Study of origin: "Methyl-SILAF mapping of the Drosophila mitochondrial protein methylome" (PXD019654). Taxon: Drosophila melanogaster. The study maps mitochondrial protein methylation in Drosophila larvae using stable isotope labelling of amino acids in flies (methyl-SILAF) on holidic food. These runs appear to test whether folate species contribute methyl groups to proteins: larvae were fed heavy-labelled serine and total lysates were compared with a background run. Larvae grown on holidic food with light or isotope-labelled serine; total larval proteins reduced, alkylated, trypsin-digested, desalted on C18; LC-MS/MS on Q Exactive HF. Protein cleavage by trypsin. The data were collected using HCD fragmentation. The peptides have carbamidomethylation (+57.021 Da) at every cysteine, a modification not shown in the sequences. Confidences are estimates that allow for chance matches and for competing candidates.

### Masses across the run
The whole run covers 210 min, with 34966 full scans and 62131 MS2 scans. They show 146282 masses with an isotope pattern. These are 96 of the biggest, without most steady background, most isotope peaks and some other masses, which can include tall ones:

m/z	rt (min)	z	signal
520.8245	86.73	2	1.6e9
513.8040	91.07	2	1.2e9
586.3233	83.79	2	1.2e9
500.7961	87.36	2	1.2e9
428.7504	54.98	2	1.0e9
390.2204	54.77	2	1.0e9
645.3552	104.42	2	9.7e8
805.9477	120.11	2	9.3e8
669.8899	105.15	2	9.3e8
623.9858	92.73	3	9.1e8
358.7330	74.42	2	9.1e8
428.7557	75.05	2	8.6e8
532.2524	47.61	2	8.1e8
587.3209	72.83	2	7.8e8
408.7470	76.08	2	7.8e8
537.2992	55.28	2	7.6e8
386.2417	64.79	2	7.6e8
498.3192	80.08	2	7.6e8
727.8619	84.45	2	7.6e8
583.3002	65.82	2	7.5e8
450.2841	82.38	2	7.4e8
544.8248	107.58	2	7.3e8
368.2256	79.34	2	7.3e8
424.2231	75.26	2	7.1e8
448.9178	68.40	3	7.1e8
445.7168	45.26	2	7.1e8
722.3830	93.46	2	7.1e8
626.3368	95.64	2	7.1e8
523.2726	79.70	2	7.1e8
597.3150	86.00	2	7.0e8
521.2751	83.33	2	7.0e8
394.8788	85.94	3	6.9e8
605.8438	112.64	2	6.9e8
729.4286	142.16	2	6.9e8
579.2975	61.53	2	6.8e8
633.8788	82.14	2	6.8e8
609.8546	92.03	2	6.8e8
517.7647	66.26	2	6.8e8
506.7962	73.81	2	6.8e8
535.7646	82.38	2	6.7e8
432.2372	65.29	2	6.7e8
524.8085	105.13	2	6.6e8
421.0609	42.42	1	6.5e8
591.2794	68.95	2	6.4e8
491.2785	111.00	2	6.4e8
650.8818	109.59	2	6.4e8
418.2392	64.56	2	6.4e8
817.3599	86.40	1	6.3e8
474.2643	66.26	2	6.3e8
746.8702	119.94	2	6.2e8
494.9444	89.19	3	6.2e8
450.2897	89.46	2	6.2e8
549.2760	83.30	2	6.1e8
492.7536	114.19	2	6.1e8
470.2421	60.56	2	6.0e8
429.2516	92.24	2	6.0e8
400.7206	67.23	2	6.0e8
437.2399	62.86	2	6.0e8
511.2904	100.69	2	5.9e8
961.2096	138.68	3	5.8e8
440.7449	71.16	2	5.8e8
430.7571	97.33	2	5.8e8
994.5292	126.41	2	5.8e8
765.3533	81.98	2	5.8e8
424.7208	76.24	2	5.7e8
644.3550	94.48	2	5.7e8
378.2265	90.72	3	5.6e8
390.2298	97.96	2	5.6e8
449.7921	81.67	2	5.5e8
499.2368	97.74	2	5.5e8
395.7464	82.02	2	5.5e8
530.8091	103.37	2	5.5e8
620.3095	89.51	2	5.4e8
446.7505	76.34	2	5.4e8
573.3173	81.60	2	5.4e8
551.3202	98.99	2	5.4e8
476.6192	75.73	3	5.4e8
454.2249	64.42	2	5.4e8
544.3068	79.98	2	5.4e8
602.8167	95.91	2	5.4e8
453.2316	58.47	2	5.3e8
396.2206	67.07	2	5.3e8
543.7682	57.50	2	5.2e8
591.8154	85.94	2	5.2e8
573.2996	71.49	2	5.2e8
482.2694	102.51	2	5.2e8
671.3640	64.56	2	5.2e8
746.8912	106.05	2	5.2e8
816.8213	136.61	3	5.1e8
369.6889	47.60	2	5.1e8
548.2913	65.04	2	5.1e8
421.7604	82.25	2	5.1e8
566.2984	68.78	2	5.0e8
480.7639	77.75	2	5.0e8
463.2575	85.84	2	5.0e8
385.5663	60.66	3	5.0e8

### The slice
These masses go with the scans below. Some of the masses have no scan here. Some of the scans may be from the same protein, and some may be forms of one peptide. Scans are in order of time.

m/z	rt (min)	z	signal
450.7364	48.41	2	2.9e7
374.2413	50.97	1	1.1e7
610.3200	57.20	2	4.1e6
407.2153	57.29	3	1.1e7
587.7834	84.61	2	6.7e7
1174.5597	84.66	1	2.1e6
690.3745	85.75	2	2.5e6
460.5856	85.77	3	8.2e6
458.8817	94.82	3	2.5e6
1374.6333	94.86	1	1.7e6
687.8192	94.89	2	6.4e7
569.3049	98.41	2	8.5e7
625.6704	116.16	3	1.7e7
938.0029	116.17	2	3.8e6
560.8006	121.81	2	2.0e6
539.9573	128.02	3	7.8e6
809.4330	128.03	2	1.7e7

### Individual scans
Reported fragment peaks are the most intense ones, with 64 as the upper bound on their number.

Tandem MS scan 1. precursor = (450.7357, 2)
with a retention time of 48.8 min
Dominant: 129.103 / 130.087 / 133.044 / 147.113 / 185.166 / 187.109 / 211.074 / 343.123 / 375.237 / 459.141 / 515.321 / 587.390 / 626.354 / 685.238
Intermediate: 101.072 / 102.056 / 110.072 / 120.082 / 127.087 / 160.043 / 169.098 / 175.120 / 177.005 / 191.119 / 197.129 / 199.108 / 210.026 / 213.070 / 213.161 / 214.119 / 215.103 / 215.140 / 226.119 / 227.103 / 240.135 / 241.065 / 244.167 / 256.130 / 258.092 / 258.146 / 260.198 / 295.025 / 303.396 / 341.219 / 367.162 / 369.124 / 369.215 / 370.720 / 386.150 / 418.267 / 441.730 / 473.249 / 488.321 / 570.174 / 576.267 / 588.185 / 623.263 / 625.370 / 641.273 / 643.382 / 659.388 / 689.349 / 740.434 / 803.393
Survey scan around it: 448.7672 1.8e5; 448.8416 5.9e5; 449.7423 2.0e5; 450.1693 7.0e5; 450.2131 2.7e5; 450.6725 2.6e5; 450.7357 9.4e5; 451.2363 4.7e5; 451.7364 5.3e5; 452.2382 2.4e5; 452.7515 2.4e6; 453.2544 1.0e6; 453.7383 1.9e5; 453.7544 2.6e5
Candidate sequences:
#1 CPQPSALK (prob. 99%)
Protein: NADH:ubiquinone oxidoreductase subunit V3 (NdufV3, Q9VZ01)
Ions assigned: 147.11 y1; 260.20 y2; 418.27 y4; 515.32 y5; 643.38 y6; 740.43 y7; 370.72 y7^2; 258.09 b2; 386.15 b3; 641.27 b6; 129.10 y1-H2O; 130.09 y1-NH3; 625.37 y6-H2O; 626.35 y6-NH3; 369.12 b3-NH3; 623.26 b6-H2O; 133.04 a1; 441.73 precursor-H2O^2; 256.13 internal PSA; 369.22 internal PSAL; 101.07 immonium Q

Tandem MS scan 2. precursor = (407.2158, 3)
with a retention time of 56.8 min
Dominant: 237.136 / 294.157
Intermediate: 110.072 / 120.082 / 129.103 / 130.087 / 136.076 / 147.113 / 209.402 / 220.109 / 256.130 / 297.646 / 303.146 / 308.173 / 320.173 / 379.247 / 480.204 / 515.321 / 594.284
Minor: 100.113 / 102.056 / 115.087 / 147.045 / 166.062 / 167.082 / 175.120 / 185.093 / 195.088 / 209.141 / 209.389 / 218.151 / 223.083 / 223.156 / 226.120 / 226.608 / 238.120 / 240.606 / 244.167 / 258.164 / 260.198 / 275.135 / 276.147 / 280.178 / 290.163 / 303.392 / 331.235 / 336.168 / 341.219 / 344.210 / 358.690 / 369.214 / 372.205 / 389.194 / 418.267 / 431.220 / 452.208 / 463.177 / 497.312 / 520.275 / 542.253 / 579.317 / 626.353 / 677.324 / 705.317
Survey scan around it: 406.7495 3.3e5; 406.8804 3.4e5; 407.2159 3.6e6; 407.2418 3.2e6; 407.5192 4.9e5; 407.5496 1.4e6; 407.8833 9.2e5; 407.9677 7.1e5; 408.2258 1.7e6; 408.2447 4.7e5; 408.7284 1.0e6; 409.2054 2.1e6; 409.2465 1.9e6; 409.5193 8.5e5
Relative to scan 1, the neutral mass is about 319.17 Da heavier. Recurring here: that scan's y1, y2, y4 and y5. Shifted by that mass: that scan's b3 to 705.32 (b5 here).
Candidate sequences:
#1 YRCPQPSALK (prob. 99%)
Protein: NADH:ubiquinone oxidoreductase subunit V3 (NdufV3, Q9VZ01)
Ions assigned: 147.11 y1; 260.20 y2; 331.24 y3; 418.27 y4; 515.32 y5; 258.16 y5^2; 320.17 b2; 480.20 b3; 240.61 b3^2; 705.32 b5; 129.10 y1-H2O; 130.09 y1-NH3; 497.31 y5-H2O; 626.35 y6-NH3; 520.28 y9-NH3^2; 303.15 b2-NH3; 463.18 b3-NH3; 452.21 a3; 677.32 a5; 238.12 internal PSA-H2O; 256.13 internal PSA; 369.21 internal PSAL; 542.25 internal RCPQ; 136.08 immonium Y

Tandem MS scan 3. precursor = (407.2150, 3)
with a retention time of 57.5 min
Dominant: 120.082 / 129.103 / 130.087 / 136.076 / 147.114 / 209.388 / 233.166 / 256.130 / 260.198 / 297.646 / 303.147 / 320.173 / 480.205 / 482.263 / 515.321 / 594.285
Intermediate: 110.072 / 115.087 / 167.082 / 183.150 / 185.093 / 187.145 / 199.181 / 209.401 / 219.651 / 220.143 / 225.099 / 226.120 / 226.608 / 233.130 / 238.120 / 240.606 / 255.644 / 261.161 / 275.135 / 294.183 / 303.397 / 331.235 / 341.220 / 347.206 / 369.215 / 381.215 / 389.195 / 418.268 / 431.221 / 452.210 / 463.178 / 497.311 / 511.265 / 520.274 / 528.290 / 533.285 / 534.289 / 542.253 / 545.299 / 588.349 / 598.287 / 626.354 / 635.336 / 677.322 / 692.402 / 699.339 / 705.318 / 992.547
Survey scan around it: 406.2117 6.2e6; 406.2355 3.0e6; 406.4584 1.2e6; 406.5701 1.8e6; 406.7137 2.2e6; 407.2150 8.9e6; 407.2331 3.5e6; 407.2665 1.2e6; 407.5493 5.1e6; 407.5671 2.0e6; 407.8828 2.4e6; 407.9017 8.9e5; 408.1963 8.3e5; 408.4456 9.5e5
Same precursor as scan 2. Recurring here: scan 2's b3, b3^2, b5, y1, y2, y3, y4 and y5.
Candidate sequences:
#1 YRCPQPSALK (prob. 99%)
Protein: NADH:ubiquinone oxidoreductase subunit V3 (NdufV3, Q9VZ01)
Ions assigned: 147.11 y1; 260.20 y2; 331.24 y3; 418.27 y4; 515.32 y5; 320.17 b2; 480.21 b3; 240.61 b3^2; 705.32 b5; 129.10 y1-H2O; 130.09 y1-NH3; 497.31 y5-H2O; 626.35 y6-NH3; 520.27 y9-NH3^2; 303.15 b2-NH3; 463.18 b3-NH3; 452.21 a3; 677.32 a5; 167.08 internal PS-H2O; 185.09 internal PS; 226.12 internal PQ; 238.12 internal PSA-H2O; 256.13 internal PSA; 369.22 internal PSAL; 542.25 internal RCPQ; 136.08 immonium Y

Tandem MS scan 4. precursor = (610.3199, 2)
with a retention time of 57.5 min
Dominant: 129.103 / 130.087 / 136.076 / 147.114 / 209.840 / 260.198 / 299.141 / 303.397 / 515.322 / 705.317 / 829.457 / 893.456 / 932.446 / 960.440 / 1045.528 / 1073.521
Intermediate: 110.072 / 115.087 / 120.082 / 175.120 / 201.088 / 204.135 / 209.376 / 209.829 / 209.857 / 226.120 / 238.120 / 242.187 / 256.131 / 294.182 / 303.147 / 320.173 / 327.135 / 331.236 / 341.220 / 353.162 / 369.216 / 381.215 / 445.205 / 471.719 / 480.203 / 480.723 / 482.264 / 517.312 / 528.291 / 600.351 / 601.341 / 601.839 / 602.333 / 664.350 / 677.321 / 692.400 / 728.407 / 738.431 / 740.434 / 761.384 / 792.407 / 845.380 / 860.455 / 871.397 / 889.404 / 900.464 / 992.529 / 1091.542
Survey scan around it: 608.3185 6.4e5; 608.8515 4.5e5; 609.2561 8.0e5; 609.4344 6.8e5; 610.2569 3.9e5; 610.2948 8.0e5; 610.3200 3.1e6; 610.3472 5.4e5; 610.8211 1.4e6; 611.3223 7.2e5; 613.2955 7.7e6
The same neutral mass as scan 2, at another charge. Recurring here: scan 2's b2, b3, b5, y1, y2, y3 and y5.
Candidate sequences:
#1 YRCPQPSALK (prob. 99%)
Protein: NADH:ubiquinone oxidoreductase subunit V3 (NdufV3, Q9VZ01)
Ions assigned: 147.11 y1; 260.20 y2; 331.24 y3; 515.32 y5; 740.43 y7; 900.46 y8; 320.17 b2; 480.20 b3; 705.32 b5; 353.16 b5^2; 889.40 b7; 445.21 b7^2; 960.44 b8; 480.72 b8^2; 1073.52 b9; 129.10 y1-H2O; 130.09 y1-NH3; 242.19 y2-H2O; 303.15 b2-NH3; 871.40 b7-H2O; 471.72 b8-H2O^2; 677.32 a5; 932.45 a8; 1045.53 a9; 226.12 internal PQ; 238.12 internal PSA-H2O; 256.13 internal PSA; 369.22 internal PSAL; 136.08 immonium Y
Probable second peptide in the scan: YYTQM(ox)QTIR, charge 2, m/z 610.30; its peaks: 175.12 y1; 327.14 b2; 517.31 y4; 664.35 y5; 792.41 y6; 893.46 y7

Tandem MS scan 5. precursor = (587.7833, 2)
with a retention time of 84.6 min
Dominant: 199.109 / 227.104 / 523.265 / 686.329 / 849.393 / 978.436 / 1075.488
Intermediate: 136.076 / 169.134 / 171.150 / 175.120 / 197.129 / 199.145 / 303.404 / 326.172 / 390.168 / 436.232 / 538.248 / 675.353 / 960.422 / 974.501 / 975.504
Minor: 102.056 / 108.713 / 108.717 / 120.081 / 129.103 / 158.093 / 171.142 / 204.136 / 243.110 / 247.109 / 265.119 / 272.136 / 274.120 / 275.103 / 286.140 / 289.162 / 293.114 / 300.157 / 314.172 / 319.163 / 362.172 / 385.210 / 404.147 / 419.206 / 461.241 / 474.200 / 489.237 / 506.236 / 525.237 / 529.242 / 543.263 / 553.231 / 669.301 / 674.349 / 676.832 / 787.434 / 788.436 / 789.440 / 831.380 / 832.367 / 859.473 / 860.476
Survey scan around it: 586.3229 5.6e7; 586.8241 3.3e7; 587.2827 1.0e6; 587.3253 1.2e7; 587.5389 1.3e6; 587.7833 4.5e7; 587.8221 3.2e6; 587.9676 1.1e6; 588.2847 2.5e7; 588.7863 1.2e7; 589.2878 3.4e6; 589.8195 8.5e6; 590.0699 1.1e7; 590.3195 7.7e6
Candidate sequences:
#1 VPEYYSFNR (prob. 99%)
Protein: NADH:ubiquinone oxidoreductase subunit V3 (NdufV3, Q9VZ01)
Ions assigned: 175.12 y1; 289.16 y2; 436.23 y3; 523.27 y4; 686.33 y5; 849.39 y6; 978.44 y7; 1075.49 y8; 538.25 y8^2; 197.13 b2; 326.17 b3; 489.24 b4; 158.09 y1-NH3; 272.14 y2-NH3; 419.21 y3-NH3; 506.24 y4-NH3; 669.30 y5-NH3; 831.38 y6-H2O; 832.37 y6-NH3; 960.42 y7-H2O; 529.24 y8-H2O^2; 169.13 a2; 461.24 a4; 199.11 internal PE-CO; 227.10 internal PE; 265.12 internal EY-CO; 275.10 internal EY-H2O; 293.11 internal EY; 390.17 internal PEY; 553.23 internal PEYY; 102.06 immonium E; 120.08 immonium F; 136.08 immonium Y
Probable second peptide in the scan: VVDALGNAIDGK, charge 2, m/z 586.32; its peaks: 199.15 b2; 204.14 y2; 314.17 b3; 319.16 y3; 385.21 b4; 674.35 y7; 787.43 y8

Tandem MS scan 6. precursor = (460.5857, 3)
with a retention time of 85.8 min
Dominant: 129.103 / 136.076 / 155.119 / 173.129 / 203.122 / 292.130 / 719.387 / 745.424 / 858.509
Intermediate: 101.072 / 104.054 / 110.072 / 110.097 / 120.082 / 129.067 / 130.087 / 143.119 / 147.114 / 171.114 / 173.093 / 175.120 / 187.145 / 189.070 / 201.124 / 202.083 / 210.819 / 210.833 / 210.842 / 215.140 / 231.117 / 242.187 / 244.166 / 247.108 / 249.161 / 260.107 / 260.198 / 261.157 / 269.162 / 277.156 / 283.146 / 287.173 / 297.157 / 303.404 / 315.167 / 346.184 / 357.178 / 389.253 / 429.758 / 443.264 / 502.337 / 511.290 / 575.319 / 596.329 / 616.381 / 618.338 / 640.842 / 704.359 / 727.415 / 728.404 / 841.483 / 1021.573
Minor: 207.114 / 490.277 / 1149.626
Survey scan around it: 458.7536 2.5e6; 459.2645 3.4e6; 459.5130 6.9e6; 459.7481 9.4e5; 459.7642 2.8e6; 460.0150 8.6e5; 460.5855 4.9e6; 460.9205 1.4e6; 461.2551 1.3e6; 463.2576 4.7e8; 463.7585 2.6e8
Candidate sequences:
#1 VMGAYLENLKNK (prob. 99%)
Protein: Enoyl-CoA delta isomerase 1, mitochondrial (Dmel\CG4594, Q9VL67)
Ions assigned: 147.11 y1; 261.16 y2; 389.25 y3; 502.34 y4; 616.38 y5; 745.42 y6; 858.51 y7; 429.76 y7^2; 1021.57 y8; 511.29 y8^2; 1149.63 y10; 575.32 y10^2; 640.84 y11^2; 231.12 b2; 129.10 y1-H2O; 130.09 y1-NH3; 727.42 y6-H2O; 728.40 y6-NH3; 841.48 y7-NH3; 203.12 a2; 101.07 internal GA-CO; 129.07 internal GA; 189.07 internal MG; 242.19 internal LK; 249.16 internal YL-CO; 260.11 internal MGA; 277.16 internal YL; 292.13 internal GAY; 357.18 internal LEN; 104.05 immonium M; 136.08 immonium Y

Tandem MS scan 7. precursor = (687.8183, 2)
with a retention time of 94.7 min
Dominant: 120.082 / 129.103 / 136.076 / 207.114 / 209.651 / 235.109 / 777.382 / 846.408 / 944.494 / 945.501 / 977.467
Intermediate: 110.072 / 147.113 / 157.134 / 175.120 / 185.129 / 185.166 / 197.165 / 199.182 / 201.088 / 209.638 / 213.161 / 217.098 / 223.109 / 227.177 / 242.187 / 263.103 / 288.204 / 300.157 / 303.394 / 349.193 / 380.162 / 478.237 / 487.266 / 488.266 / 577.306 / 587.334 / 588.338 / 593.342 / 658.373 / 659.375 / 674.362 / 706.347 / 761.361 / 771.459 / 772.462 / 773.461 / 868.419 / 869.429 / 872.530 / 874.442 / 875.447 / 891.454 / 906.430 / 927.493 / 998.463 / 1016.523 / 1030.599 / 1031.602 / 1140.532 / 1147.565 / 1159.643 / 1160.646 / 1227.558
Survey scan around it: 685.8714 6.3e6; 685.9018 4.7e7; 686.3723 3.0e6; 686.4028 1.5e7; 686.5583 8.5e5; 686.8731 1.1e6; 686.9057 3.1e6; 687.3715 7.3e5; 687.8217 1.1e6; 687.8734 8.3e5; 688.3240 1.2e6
Candidate sequences:
#1 FSYAEAEVEMAK (prob. 99%)
Protein: NADH:ubiquinone oxidoreductase subunit V3 (NdufV3, Q9VZ01)
Ions assigned: 147.11 y1; 349.19 y3; 478.24 y4; 577.31 y5; 706.35 y6; 777.38 y7; 906.43 y8; 977.47 y9; 1140.53 y10; 1227.56 y11; 235.11 b2; 129.10 y1-H2O; 217.10 b2-H2O; 380.16 b3-H2O; 207.11 a2; 300.16 internal AEV; 120.08 immonium F; 136.08 immonium Y

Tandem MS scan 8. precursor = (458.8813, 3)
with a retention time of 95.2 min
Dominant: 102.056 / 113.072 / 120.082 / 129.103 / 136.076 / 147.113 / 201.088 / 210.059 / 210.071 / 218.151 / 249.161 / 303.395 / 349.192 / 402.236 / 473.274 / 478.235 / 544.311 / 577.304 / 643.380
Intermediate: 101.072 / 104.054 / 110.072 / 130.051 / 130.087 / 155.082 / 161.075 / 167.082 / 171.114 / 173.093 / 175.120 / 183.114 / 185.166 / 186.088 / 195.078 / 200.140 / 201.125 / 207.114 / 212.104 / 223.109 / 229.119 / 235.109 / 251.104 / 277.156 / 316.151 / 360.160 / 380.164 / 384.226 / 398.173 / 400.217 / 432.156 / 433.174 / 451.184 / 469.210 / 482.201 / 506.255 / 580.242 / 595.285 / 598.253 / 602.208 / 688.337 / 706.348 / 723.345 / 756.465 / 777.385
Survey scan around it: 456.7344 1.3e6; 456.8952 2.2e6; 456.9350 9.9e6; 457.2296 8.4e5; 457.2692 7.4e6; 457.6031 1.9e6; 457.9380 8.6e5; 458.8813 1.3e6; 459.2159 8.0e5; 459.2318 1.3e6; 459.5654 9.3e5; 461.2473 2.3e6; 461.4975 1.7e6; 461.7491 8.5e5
Same neutral mass as scan 7, at another charge. Recurring here: that scan's b2, y1, y3, y4, y5, y6 and y7.
Candidate sequences:
#1 FSYAEAEVEMAK (prob. 99%)
Protein: NADH:ubiquinone oxidoreductase subunit V3 (NdufV3, Q9VZ01)
Ions assigned: 147.11 y1; 218.15 y2; 349.19 y3; 478.24 y4; 577.30 y5; 706.35 y6; 777.39 y7; 235.11 b2; 398.17 b3; 469.21 b4; 598.25 b5; 129.10 y1-H2O; 130.09 y1-NH3; 200.14 y2-H2O; 201.13 y2-NH3; 688.34 y6-H2O; 380.16 b3-H2O; 580.24 b5-H2O; 207.11 a2; 360.16 internal VEM; 451.18 internal SYAE; 102.06 immonium E; 104.05 immonium M; 120.08 immonium F; 136.08 immonium Y
Probable second peptide in the scan: GMGGAMDLVAAPGTK, charge 3, m/z 459.23; its peaks: 402.24 y4; 473.27 y5; 544.31 y6; 643.38 y7; 756.47 y8

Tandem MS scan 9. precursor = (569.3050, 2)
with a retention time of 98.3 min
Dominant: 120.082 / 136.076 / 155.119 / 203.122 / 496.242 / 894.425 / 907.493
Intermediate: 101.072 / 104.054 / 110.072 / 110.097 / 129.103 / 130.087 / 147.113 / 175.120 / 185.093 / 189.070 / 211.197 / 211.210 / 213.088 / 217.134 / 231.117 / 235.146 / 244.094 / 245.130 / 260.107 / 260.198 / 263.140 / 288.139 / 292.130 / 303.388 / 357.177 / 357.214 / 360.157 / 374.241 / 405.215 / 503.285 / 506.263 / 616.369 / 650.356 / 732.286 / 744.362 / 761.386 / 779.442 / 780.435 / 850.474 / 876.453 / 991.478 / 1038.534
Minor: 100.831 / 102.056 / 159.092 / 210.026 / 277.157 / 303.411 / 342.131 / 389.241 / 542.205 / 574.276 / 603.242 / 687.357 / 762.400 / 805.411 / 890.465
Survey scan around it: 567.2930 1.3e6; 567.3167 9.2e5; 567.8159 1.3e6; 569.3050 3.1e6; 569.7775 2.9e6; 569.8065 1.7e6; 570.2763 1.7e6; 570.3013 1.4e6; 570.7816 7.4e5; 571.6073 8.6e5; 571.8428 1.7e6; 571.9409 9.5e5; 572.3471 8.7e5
Compared with scan 6, the neutral mass is about 242.14 Da lighter. The peaks in common include scan 6's b2 and y1. Moved by the same mass: scan 6's y4 to 260.20 (y2 here), y5 to 374.24 (y3 here), y6 to 503.29 (y4 here), y7 to 616.37 (y5 here), y10 to 907.49 (y8 here).
Candidate sequences:
#1 VMGAYLENLK (prob. 99%)
Protein: Enoyl-CoA delta isomerase 1, mitochondrial (Dmel\CG4594, Q9VL67)
Ions assigned: 147.11 y1; 260.20 y2; 374.24 y3; 503.29 y4; 616.37 y5; 850.47 y7; 907.49 y8; 1038.53 y9; 231.12 b2; 288.14 b3; 129.10 y1-H2O; 130.09 y1-NH3; 357.21 y3-NH3; 762.40 y6-NH3; 890.47 y8-NH3; 203.12 a2; 189.07 internal MG; 244.09 internal EN; 260.11 internal MGA; 277.16 internal YL; 292.13 internal GAY; 357.18 internal LEN; 405.22 internal GAYL; 102.06 immonium E; 104.05 immonium M; 136.08 immonium Y
Probable second peptide in the scan: FPDENFELK, charge 2, m/z 569.78; its peaks: 245.13 b2; 360.16 b3; 389.24 y3; 603.24 b5; 650.36 y5; 894.43 y7; 991.48 y8

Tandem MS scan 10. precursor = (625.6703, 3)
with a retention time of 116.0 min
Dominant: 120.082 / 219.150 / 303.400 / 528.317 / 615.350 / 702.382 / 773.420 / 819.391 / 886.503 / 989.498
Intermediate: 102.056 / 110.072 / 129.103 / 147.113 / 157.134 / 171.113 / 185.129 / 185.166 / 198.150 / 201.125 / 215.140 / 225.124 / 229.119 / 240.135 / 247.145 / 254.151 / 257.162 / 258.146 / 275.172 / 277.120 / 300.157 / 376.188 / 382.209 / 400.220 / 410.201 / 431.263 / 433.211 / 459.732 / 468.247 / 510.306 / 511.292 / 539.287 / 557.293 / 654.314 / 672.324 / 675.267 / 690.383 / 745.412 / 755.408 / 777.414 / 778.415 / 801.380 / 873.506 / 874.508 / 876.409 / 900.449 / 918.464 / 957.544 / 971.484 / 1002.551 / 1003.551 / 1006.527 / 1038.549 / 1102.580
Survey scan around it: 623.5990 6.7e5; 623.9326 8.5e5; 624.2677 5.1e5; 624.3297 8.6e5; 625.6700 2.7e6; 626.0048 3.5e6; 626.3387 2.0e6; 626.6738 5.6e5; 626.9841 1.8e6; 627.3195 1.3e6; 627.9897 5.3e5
Candidate sequences:
#1 EKDIADFVALASSPGVQK (prob. 99%)
Protein: Enoyl-CoA delta isomerase 1, mitochondrial (Dmel\CG4594, Q9VL67)
Ions assigned: 147.11 y1; 275.17 y2; 431.26 y4; 528.32 y5; 615.35 y6; 702.38 y7; 773.42 y8; 886.50 y9; 957.54 y10; 258.15 b2; 557.29 b5; 672.32 b6; 819.39 b7; 410.20 b7^2; 918.46 b8; 459.73 b8^2; 989.50 b9; 1102.58 b10; 129.10 y1-H2O; 257.16 y2-H2O; 511.29 y5-NH3; 755.41 y8-H2O; 240.14 b2-H2O; 468.25 b4-H2O; 539.29 b5-H2O; 654.31 b6-H2O; 801.38 b7-H2O; 900.45 b8-H2O; 971.48 b9-H2O; 102.06 a1; 157.13 internal IA-CO; 171.11 internal VA; 185.13 internal IA; 201.13 internal DI-CO; 219.15 internal FV-CO; 229.12 internal DI; 247.15 internal FV; 254.15 internal PGV; 300.16 internal DIA; 382.21 internal PGVQ; 433.21 internal ADFV; 120.08 immonium F

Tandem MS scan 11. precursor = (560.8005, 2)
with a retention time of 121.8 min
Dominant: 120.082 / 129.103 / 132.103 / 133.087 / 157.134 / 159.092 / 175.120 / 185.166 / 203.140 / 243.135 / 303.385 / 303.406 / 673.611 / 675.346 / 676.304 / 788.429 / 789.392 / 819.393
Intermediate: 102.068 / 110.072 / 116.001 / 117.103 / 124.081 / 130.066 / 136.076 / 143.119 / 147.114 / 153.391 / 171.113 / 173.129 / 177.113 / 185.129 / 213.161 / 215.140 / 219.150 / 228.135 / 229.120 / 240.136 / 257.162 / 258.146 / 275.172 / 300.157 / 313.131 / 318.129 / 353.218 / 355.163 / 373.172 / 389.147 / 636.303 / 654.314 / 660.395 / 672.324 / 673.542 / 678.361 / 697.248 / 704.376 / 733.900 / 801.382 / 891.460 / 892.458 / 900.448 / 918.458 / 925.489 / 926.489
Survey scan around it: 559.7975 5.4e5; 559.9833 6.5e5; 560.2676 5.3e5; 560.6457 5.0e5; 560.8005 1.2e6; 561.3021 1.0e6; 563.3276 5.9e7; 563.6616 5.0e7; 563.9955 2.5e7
Against scan 10, this peptide measures about 754.40 Da lighter. Recurring here: that scan's b2, b6, b7 and b8. Shifted by that mass: scan 10's y9 to 132.10 (y1 here), y10 to 203.14 (y2 here).
Candidate sequences:
#1 EKDIADFVAL (prob. 99%)
Protein: Enoyl-CoA delta isomerase 1, mitochondrial (Dmel\CG4594, Q9VL67)
Ions assigned: 132.10 y1; 203.14 y2; 258.15 b2; 373.17 b3; 672.32 b6; 819.39 b7; 918.46 b8; 185.13 y2-H2O; 240.14 b2-H2O; 355.16 b3-H2O; 654.31 b6-H2O; 801.38 b7-H2O; 900.45 b8-H2O; 300.16 internal DIA; 120.08 immonium F

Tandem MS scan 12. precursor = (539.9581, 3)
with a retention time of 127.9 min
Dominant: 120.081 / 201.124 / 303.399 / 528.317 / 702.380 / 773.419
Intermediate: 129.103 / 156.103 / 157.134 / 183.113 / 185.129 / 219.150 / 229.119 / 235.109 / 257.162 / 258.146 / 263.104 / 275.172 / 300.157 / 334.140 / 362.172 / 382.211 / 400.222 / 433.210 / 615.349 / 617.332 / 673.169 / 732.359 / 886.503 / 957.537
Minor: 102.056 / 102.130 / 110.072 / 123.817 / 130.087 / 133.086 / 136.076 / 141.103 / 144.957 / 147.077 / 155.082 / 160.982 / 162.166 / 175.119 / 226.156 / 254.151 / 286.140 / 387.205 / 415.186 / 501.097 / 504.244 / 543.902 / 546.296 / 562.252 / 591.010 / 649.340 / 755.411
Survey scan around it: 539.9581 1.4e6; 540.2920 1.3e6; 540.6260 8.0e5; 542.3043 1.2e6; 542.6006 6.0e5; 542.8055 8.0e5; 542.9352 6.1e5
Against scan 10, this peptide measures about 257.14 Da lighter. Shared peaks include scan 10's y2, y5, y6, y7, y8, y9 and y10. Moved by the same mass: that scan's b5 to 300.16 (b3 here), b6 to 415.19 (b4 here), b7 to 562.25 (b5 here), b9 to 732.36 (b7 here).
Candidate sequences:
#1 DIADFVALASSPGVQK (prob. 99%)
Protein: Enoyl-CoA delta isomerase 1, mitochondrial (Dmel\CG4594, Q9VL67)
Ions assigned: 275.17 y2; 528.32 y5; 615.35 y6; 702.38 y7; 773.42 y8; 886.50 y9; 957.54 y10; 229.12 b2; 300.16 b3; 415.19 b4; 562.25 b5; 732.36 b7; 129.10 y1-H2O; 130.09 y1-NH3; 257.16 y2-H2O; 258.15 y2-NH3; 755.41 y8-H2O; 201.12 a2; 155.08 internal PG; 157.13 internal IA-CO; 185.13 internal IA; 235.11 internal DF-CO; 254.15 internal PGV; 263.10 internal DF; 334.14 internal ADF; 362.17 internal DFV; 382.21 internal PGVQ; 433.21 internal ADFV; 120.08 immonium F

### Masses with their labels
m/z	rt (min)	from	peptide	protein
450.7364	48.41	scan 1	CPQPSALK	NdufV3
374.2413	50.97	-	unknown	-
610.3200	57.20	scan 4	YRCPQPSALK	NdufV3
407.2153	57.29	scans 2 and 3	YRCPQPSALK	NdufV3
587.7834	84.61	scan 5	VPEYYSFNR	NdufV3
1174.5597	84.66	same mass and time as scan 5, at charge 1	VPEYYSFNR	NdufV3
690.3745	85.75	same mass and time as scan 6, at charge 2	VMGAYLENLKNK	Enoyl-CoA delta isomerase 1, mitochondrial (Q9VL67)
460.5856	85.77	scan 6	VMGAYLENLKNK	Enoyl-CoA delta isomerase 1, mitochondrial (Q9VL67)
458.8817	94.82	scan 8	FSYAEAEVEMAK	NdufV3
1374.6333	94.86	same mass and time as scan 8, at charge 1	FSYAEAEVEMAK	NdufV3
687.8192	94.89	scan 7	FSYAEAEVEMAK	NdufV3
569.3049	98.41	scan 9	VMGAYLENLK	Enoyl-CoA delta isomerase 1, mitochondrial (Q9VL67)
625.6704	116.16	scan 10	EKDIADFVALASSPGVQK	Enoyl-CoA delta isomerase 1, mitochondrial (Q9VL67)
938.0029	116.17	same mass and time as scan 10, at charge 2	EKDIADFVALASSPGVQK	Enoyl-CoA delta isomerase 1, mitochondrial (Q9VL67)
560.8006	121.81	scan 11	EKDIADFVAL	Enoyl-CoA delta isomerase 1, mitochondrial (Q9VL67)
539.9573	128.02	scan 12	DIADFVALASSPGVQK	Enoyl-CoA delta isomerase 1, mitochondrial (Q9VL67)
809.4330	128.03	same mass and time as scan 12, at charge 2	DIADFVALASSPGVQK	Enoyl-CoA delta isomerase 1, mitochondrial (Q9VL67)

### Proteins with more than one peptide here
- Scans 1, 2, 3, 4, 5, 7 and 8: 4 peptides of NADH:ubiquinone oxidoreductase subunit V3 (NdufV3, Q9VZ01). These scans cover residues 79-109 of its 109 residues.
- Scans 6, 9, 10, 11 and 12: 5 peptides of Enoyl-CoA delta isomerase 1, mitochondrial (Dmel\CG4594, Q9VL67). These scans cover residues 248-277 of its 280 residues.